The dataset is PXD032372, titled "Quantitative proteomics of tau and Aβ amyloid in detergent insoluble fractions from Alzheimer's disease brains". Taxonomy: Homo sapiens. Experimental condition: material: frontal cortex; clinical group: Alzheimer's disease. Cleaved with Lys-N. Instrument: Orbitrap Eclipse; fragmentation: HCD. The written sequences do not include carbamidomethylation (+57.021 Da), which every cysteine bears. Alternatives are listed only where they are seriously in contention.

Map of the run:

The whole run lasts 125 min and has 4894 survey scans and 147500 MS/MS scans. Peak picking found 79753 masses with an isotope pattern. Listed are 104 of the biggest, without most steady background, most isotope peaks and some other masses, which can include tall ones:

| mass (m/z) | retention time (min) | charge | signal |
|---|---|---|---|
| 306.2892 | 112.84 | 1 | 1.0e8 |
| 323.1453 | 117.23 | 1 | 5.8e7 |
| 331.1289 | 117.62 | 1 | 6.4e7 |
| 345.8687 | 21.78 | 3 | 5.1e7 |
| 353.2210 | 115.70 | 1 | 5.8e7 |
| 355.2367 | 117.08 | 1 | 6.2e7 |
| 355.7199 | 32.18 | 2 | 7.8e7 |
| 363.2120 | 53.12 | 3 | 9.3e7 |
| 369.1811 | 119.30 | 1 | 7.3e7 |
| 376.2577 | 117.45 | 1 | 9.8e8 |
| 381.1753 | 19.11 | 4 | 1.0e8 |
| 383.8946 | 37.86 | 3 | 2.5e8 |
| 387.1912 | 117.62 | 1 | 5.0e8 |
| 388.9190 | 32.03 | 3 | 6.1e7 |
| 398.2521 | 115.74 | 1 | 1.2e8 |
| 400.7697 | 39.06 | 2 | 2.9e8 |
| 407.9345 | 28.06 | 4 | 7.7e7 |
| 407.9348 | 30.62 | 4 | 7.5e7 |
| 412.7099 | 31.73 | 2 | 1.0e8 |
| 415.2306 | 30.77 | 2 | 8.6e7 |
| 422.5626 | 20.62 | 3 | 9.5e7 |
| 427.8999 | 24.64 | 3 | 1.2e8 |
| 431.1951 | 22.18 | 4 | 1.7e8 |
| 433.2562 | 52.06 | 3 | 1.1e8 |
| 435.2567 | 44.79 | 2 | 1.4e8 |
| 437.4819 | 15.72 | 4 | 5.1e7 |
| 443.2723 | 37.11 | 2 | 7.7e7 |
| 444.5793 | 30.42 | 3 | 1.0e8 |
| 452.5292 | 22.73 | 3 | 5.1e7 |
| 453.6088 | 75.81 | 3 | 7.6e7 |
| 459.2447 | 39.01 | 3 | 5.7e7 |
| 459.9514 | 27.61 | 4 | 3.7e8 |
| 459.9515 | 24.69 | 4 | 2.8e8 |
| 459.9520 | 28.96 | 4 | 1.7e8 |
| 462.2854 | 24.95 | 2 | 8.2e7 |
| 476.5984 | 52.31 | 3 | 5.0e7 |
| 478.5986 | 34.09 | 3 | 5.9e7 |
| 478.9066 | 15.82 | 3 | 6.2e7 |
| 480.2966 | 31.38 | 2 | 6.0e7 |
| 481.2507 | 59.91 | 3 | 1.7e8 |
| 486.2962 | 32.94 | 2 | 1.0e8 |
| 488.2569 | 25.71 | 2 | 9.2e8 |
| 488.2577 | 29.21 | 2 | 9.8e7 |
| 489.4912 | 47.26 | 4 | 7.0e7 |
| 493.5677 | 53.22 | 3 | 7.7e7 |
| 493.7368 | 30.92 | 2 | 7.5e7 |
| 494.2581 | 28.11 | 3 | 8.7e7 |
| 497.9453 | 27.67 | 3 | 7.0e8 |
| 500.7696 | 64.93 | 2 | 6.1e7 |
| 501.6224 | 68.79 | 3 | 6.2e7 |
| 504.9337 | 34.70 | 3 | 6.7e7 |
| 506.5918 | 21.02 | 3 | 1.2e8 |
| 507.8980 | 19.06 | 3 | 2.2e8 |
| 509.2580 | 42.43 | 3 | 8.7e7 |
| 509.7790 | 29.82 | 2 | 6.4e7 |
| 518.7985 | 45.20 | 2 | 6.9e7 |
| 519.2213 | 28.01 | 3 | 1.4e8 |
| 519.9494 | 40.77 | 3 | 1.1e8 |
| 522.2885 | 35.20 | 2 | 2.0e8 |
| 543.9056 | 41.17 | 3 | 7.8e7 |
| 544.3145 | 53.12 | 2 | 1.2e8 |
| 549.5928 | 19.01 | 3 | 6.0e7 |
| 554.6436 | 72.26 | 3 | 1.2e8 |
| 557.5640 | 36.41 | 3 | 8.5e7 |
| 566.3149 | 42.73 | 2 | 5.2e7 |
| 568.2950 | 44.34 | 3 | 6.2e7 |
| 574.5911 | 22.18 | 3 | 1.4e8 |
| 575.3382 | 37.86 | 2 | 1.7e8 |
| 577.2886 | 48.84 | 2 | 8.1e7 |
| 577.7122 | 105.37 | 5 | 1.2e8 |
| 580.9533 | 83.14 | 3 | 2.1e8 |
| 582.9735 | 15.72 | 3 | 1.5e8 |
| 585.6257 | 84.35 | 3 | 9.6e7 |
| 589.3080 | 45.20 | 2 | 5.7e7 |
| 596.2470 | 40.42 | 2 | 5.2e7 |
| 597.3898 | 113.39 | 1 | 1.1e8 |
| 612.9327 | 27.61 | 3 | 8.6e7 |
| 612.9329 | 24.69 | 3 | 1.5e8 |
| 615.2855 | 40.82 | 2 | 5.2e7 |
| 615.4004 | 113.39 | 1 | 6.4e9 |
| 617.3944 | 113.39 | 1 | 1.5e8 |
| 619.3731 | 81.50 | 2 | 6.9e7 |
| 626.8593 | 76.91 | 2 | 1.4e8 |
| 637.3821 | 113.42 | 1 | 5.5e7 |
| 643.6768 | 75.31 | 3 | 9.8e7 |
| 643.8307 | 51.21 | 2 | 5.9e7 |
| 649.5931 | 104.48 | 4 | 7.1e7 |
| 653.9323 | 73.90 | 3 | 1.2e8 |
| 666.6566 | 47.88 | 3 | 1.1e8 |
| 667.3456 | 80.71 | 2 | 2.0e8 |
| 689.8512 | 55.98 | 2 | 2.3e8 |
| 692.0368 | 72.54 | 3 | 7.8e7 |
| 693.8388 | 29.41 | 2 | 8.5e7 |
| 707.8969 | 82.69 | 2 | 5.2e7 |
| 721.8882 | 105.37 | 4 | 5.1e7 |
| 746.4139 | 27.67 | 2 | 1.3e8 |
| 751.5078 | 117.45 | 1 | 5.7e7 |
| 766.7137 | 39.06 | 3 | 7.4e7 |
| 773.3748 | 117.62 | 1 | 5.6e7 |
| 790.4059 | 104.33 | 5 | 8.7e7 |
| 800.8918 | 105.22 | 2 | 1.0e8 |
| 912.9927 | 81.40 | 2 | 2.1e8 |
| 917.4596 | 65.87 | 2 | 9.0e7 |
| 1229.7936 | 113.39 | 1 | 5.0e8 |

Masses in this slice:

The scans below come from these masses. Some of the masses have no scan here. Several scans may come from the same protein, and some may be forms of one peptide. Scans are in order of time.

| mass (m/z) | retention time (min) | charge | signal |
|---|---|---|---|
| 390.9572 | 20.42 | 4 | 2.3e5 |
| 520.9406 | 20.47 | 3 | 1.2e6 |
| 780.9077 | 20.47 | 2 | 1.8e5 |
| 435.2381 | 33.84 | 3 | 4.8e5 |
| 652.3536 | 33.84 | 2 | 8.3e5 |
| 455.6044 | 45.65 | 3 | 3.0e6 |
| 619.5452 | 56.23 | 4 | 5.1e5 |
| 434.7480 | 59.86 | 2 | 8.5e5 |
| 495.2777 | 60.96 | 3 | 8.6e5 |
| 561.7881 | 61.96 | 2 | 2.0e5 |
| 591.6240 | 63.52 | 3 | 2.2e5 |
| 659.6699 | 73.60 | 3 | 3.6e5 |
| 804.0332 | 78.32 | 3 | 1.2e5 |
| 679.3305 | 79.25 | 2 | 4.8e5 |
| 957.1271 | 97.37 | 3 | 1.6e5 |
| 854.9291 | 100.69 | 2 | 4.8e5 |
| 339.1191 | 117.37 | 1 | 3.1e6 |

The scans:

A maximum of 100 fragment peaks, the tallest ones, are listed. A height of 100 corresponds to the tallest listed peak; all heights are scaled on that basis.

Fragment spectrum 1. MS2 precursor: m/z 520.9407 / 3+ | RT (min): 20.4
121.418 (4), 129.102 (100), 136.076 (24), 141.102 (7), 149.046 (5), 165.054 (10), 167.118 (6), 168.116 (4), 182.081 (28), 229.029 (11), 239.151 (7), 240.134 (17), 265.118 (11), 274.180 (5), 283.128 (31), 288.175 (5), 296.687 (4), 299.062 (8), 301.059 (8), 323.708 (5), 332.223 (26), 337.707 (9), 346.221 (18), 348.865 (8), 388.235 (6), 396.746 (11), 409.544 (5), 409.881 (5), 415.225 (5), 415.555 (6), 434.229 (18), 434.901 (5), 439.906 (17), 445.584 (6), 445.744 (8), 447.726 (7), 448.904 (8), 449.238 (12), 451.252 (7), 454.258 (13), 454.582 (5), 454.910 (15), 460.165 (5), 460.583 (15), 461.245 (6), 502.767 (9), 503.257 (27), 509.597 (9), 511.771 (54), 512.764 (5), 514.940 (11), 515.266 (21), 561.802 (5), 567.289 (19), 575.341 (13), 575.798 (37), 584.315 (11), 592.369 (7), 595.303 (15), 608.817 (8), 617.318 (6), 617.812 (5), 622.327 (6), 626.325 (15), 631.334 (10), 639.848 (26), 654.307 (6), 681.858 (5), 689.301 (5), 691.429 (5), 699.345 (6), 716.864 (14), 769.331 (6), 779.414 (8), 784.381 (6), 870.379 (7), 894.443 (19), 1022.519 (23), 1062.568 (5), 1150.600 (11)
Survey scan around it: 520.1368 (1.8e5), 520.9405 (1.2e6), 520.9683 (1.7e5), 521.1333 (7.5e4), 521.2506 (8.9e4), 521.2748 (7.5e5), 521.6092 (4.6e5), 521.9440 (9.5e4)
Fragment ions:
136.076  imm. Y
141.102  b3-H2O++
168.116  b2-H2O+
182.081  y1+
265.118  y2-H2O+
283.128  y2+
288.175  b5-NH3++
296.687  b5++
337.707  b6-NH3++
346.221  b6++
388.235  b7-NH3++
396.746  b7++
445.744  b8-NH3++
454.258  b8++
460.165  int. TDDQ
502.767  b9-H2O++
503.257  b9-NH3++
511.771  b9++
514.940  precursor-H2O+++
515.266  precursor-NH3+++
567.289  b10-NH3++
575.341  b5-NH3+
575.798  b10++
592.369  b5+
631.334  b11-NH3++
639.848  b11++
654.307  y5+
681.858  b12-NH3++
691.429  b6+
716.864  y12++
769.331  y6+
870.379  y7+
1022.519  b9+
1150.600  b10+
Top hit: KGLRHVTDDQKTY
Match confidence: 99%
Source protein: Adenylyl cyclase-associated protein 2 (CAP2, P40123)

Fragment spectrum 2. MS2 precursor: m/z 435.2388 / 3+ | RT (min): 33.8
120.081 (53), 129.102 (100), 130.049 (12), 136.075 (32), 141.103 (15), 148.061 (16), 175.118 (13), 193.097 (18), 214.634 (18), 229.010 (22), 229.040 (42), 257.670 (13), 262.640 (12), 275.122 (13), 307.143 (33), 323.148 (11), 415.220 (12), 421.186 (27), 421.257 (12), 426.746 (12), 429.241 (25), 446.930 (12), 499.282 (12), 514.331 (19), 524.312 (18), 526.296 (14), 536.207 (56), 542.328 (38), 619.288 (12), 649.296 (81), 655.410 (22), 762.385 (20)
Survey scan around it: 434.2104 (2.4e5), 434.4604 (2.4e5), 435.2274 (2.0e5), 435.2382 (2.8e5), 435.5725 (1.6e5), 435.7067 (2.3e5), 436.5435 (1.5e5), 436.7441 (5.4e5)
Fragment ions:
129.102  y1-H2O+
307.143  y2+
421.186  y3+
429.241  b4+
499.282  b9++
514.331  a5+
524.312  b5-H2O+
536.207  y4+
542.328  b5+
649.296  y5+
655.410  b6+
762.385  y6+
Top hit: KVNSIIIDNCK
Match confidence: 99%
Source protein: Adenylyl cyclase-associated protein 2 (CAP2, P40123)

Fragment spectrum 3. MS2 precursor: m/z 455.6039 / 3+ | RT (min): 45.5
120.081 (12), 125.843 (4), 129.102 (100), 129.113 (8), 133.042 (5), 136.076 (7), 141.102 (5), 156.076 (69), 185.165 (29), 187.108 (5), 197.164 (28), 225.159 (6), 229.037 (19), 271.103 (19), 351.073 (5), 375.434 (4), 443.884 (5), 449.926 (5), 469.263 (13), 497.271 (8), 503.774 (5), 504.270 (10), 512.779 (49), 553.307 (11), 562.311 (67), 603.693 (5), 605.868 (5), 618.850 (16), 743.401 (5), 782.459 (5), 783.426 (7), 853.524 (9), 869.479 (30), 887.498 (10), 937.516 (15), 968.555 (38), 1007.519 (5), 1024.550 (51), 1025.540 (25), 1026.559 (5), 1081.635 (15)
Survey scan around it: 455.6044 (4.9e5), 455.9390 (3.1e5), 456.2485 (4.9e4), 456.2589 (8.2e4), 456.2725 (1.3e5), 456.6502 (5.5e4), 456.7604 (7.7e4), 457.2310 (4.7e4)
Fragment ions:
129.113  imm. R
156.076  y1+
187.108  int. VS
225.159  b2-NH3+
271.103  y2+
449.926  precursor-NH3+++
469.263  y8++
497.271  y4+
503.774  y9-H2O++
504.270  y9-NH3++
512.779  y9++
553.307  y10-H2O++
562.311  y10++
618.850  y11++
937.516  y8+
1007.519  y9-NH3+
1024.550  y9+
Top hit: KIVSGNLRILDH
Match confidence: 99%
Source protein: UTP--glucose-1-phosphate uridylyltransferase (UGP2, Q16851)

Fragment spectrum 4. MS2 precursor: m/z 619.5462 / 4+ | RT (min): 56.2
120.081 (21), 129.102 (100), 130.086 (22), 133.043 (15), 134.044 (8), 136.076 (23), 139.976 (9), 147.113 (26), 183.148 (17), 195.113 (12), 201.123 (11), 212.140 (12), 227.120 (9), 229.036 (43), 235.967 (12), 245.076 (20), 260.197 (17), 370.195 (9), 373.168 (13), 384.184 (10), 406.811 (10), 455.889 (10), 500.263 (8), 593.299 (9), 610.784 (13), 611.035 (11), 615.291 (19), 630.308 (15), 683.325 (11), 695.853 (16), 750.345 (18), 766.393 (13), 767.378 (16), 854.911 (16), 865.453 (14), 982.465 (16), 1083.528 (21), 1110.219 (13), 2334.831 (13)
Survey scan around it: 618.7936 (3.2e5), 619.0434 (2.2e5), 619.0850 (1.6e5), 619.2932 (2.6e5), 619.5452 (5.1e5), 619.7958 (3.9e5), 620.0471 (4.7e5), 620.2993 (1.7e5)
Fragment ions:
129.102  y1-H2O+
130.086  y1-NH3+
136.076  imm. Y
147.113  y1+
201.123  int. VT
245.076  int. EN(+0.98)
260.197  y2+
373.168  b3+
384.184  b7++
610.784  y10++
615.291  precursor-NH3++++
630.308  b6+
683.325  y11-H2O++
750.345  b7-NH3+
766.393  y6+
767.378  b7+
854.911  y14++
982.465  y8+
1083.528  y9+
Top hit: KEN(+0.98)GVTHPIDYHTTDYVDEIK
Match confidence: 85%
Source protein: Synaptic vesicle membrane protein VAT-1 homolog (VAT1, Q99536)

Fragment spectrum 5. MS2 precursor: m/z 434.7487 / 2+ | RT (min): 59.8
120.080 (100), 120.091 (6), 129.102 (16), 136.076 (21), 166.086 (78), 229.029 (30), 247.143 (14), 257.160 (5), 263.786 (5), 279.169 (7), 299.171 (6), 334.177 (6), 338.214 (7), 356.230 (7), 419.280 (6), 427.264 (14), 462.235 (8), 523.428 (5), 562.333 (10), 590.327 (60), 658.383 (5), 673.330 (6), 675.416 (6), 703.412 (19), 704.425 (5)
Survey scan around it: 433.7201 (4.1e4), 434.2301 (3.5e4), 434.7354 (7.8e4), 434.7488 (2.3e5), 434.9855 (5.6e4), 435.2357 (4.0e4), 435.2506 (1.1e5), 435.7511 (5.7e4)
Fragment ions:
120.080  imm. F
136.076  imm. Y
166.086  y1+
257.160  b2+
279.169  y2+
299.171  int. QVA
334.177  int. VAY
338.214  b3-H2O+
356.230  b3+
427.264  b4+
462.235  int. QVAY
562.333  a5+
590.327  b5+
675.416  a6+
703.412  b6+
Top hit: KQVAYIF
Match confidence: 95%
Source protein: Adenylyl cyclase-associated protein 2 (CAP2, P40123)

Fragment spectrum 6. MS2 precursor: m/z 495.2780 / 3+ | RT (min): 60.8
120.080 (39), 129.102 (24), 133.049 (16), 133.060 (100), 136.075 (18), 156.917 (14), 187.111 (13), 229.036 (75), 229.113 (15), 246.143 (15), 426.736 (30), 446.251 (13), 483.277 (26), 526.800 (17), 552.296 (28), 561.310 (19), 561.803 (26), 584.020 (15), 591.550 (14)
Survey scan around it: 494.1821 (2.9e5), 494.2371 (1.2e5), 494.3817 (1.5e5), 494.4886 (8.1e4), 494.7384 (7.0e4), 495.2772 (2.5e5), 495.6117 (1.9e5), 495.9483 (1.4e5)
Fragment ions:
133.060  y1+
246.143  y2+
426.736  b8++
483.277  b9++
526.800  b10++
561.310  b11-H2O++
561.803  b11-NH3++
Top hit: KARGLPDNISSVLN
Match confidence: 90%
Source protein: UTP--glucose-1-phosphate uridylyltransferase (UGP2, Q16851)

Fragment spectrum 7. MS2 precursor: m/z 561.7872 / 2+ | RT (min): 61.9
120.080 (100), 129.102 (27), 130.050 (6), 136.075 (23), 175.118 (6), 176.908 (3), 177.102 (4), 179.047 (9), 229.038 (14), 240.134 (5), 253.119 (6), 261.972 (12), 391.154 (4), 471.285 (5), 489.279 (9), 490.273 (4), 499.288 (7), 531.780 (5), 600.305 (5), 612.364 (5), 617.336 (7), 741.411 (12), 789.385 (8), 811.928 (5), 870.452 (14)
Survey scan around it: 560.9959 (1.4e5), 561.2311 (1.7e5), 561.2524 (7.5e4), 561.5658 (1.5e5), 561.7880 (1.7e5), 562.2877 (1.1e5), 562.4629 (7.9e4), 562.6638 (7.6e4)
Fragment ions:
120.080  imm. F
240.134  b2-H2O+
253.119  y2+
499.288  b4+
612.364  b5+
741.411  b6+
870.452  b7+
Top hit: KEQILEEFS
Match confidence: 99%
Source protein: Heterogeneous nuclear ribonucleoprotein Q (SYNCRIP, O60506)

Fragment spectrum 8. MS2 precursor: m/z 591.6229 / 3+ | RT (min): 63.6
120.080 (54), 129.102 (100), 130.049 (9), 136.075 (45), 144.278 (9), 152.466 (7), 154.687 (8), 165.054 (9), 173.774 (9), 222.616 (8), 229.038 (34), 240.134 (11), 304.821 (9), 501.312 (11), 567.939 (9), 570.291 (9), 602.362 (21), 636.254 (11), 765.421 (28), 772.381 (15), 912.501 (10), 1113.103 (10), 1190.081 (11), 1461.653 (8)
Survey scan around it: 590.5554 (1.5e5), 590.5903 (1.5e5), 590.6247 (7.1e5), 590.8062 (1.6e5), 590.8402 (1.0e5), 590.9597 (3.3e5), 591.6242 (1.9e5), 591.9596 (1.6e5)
Fragment ions:
120.080  imm. F
136.075  imm. Y
240.134  b2-H2O+
501.312  y4+
602.362  y5+
765.421  y6+
912.501  y7+
Top hit: KEMNDAATFYTNRVL
Match confidence: 90%
Source protein: Adenylyl cyclase-associated protein 2 (CAP2, P40123)

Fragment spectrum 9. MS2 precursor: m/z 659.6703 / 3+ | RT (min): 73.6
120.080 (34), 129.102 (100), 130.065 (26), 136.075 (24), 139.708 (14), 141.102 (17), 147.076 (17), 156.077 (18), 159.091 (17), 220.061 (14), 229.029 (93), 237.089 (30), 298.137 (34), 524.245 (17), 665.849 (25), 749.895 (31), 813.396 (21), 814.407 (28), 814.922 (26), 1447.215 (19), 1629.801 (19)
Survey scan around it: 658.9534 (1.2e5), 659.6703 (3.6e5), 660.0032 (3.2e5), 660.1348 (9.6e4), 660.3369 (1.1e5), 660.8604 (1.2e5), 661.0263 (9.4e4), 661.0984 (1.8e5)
Fragment ions:
159.091  imm. W
237.089  y2+
298.137  int. EPA
665.849  b12++
749.895  b14++
813.396  y8-CH4SO+
814.407  b15++
Top hit: KTAWDGSKLITEPAEIM(+15.99)A
Match confidence: 60%
Source protein: Adenylyl cyclase-associated protein 2 (CAP2, P40123), if the peptide is right

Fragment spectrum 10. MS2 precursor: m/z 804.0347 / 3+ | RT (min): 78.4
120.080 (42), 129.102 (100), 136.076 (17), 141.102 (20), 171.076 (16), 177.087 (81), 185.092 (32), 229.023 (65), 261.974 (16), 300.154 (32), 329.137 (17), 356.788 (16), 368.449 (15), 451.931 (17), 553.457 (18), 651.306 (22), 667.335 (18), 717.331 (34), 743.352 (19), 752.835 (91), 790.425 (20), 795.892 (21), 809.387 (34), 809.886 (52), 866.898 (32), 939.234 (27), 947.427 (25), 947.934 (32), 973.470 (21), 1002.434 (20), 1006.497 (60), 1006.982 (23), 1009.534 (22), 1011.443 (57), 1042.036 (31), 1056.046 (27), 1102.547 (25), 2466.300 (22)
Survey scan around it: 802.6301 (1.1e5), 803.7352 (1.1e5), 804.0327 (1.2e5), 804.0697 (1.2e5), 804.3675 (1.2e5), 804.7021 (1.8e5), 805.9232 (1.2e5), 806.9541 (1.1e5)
Fragment ions:
136.076  imm. Y
177.087  y2+
651.306  b11-NH3++
717.331  b12++
752.835  b13++
809.387  b14++
809.886  b14++ 13C
866.898  b15++
1002.434  b17-H2O++
1011.443  b17++
1102.547  b9+
Top hit: KTEGCHIYLSEDALDCEIVSA
Match confidence: 90%
Source protein: Adenylyl cyclase-associated protein 2 (CAP2, P40123)

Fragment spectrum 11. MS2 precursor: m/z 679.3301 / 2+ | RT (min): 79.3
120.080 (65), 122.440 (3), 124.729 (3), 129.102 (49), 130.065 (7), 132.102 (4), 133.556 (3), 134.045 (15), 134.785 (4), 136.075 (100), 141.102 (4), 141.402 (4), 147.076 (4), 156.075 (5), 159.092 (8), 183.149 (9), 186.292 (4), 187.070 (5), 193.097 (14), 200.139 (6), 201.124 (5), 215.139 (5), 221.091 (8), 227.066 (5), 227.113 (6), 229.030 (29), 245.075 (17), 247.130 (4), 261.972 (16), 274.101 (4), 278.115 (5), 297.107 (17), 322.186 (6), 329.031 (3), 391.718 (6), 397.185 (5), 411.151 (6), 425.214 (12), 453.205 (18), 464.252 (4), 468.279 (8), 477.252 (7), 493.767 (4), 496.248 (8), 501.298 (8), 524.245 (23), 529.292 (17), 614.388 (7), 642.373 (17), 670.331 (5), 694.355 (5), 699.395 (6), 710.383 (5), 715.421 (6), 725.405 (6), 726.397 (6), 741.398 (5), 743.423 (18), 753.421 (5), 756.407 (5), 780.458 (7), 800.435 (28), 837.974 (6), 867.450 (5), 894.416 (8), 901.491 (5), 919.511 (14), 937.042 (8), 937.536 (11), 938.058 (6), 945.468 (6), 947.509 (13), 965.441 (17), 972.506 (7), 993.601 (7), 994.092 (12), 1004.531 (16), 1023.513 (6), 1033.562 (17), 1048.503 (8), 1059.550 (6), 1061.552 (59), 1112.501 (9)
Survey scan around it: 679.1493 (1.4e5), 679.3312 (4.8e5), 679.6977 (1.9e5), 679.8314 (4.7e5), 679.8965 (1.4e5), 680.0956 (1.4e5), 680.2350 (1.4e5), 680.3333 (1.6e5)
Fragment ions:
120.080  imm. F
134.045  y1+
136.075  imm. Y
193.097  int. GY-CO
215.139  int. LT
221.091  int. GY
278.115  int. GGY
297.107  y2+
391.718  b7-H2O++
411.151  y4+
493.767  b9-H2O++
501.298  a4+
529.292  b4+
642.373  b5+
670.331  precursor-H2O++
715.421  a6+
725.405  b6-H2O+
726.397  b6-NH3+
743.423  b6+
800.435  b7+
919.511  a8+
947.509  b8+
1004.531  b9+
1023.513  y10-H2O+
1033.562  a10+
1061.552  b10+
Top hit: RCLVLTGFGGYD
Match confidence: 99%
Source protein: Synaptic vesicle membrane protein VAT-1 homolog (VAT1, Q99536)

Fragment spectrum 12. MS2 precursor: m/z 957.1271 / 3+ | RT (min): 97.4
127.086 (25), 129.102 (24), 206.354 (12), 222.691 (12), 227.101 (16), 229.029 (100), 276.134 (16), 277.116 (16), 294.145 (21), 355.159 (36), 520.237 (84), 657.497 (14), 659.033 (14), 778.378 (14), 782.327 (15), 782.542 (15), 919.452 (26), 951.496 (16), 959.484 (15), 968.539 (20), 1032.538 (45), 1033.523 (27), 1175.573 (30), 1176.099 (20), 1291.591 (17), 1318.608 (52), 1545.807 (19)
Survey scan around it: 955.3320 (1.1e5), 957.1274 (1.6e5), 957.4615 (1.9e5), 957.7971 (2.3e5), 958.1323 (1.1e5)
Fragment ions:
276.134  y2-H2O+
277.116  y2-NH3+
294.145  y2+
355.159  int. PEQ
520.237  y4+
919.452  b8+
968.539  b9-CH4SO+
1032.538  b9+
1175.573  b20++
1318.608  y22-H2O++
Top hit: KSSEM(+15.99)NILIPQDGDYREFPIPEQF
Match confidence: 60%
Source protein: Adenylyl cyclase-associated protein 2 (CAP2, P40123), if the peptide is right

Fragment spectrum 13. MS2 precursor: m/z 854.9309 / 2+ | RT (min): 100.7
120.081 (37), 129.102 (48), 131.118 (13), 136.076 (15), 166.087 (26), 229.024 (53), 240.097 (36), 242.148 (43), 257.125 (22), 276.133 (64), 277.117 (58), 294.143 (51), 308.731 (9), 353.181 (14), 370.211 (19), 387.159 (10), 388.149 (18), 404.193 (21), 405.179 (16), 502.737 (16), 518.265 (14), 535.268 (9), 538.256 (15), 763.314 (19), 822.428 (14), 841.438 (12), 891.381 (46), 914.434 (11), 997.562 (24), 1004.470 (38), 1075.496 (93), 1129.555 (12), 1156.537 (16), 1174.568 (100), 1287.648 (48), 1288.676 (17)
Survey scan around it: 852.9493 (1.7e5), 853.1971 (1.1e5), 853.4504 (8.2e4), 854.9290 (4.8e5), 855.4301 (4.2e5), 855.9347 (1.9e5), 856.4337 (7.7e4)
Fragment ions:
120.081  imm. F
166.087  y1+
242.148  int. LQ
257.125  int. QQ
276.133  y2-H2O+
277.117  y2-NH3+
294.143  y2+
404.193  y3-H2O+
405.179  y3-NH3+
502.737  b9++
518.265  y4-NH3+
538.256  b10++
763.314  b6+
891.381  b8+
1004.470  b9+
1075.496  b10+
1174.568  b11+
1287.648  b12+
Top hit: KEFNEDGALAVLQQF
Match confidence: 99%
Source protein: Heterogeneous nuclear ribonucleoprotein Q (SYNCRIP, O60506)

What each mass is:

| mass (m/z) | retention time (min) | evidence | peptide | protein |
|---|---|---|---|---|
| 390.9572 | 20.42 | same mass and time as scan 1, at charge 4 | KGLRHVTDDQKTY | CAP2 |
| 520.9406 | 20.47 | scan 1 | KGLRHVTDDQKTY | CAP2 |
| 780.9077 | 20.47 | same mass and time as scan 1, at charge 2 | KGLRHVTDDQKTY | CAP2 |
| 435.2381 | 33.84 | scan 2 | KVNSIIIDNCK | CAP2 |
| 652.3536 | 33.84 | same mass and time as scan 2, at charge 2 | KVNSIIIDNCK | CAP2 |
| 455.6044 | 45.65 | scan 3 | KIVSGNLRILDH | UGP2 |
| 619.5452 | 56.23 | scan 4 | KEN(+0.98)GVTHPIDYHTTDYVDEIK | VAT1 |
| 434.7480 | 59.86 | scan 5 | KQVAYIF | CAP2 |
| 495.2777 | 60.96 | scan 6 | KARGLPDNISSVLN | UGP2 |
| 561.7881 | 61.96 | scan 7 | KEQILEEFS | SYNCRIP |
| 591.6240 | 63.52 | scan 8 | KEMNDAATFYTNRVL | CAP2 |
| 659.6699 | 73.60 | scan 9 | KTAWDGSKLITEPAEIM(+15.99)A (uncertain) | CAP2, if the peptide is right |
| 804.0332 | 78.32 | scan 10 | KTEGCHIYLSEDALDCEIVSA | CAP2 |
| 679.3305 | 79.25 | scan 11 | RCLVLTGFGGYD | VAT1 |
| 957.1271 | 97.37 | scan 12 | KSSEM(+15.99)NILIPQDGDYREFPIPEQF (uncertain) | CAP2, if the peptide is right |
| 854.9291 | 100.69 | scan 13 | KEFNEDGALAVLQQF | SYNCRIP |
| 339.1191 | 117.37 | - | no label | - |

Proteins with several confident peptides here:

- Scans 1, 2, 5, 8 and 10: 5 peptides of Adenylyl cyclase-associated protein 2 (CAP2, P40123). These scans cover residues 157-171, 275-287, 351-357, 369-379 and 415-435 of its 477 residues. Scans 9 and 12 may belong here too.
- Scans 3 and 6: 2 peptides of UTP--glucose-1-phosphate uridylyltransferase (UGP2, Q16851). These scans cover residues 93-106 and 497-508 of its 508 residues.
- Scans 4 and 11: 2 peptides of Synaptic vesicle membrane protein VAT-1 homolog (VAT1, Q99536). These scans cover residues 49-60 and 230-250 of its 393 residues.
- Scans 7 and 13: 2 peptides of Heterogeneous nuclear ribonucleoprotein Q (SYNCRIP, O60506). These scans cover residues 66-80 and 256-264 of its 623 residues.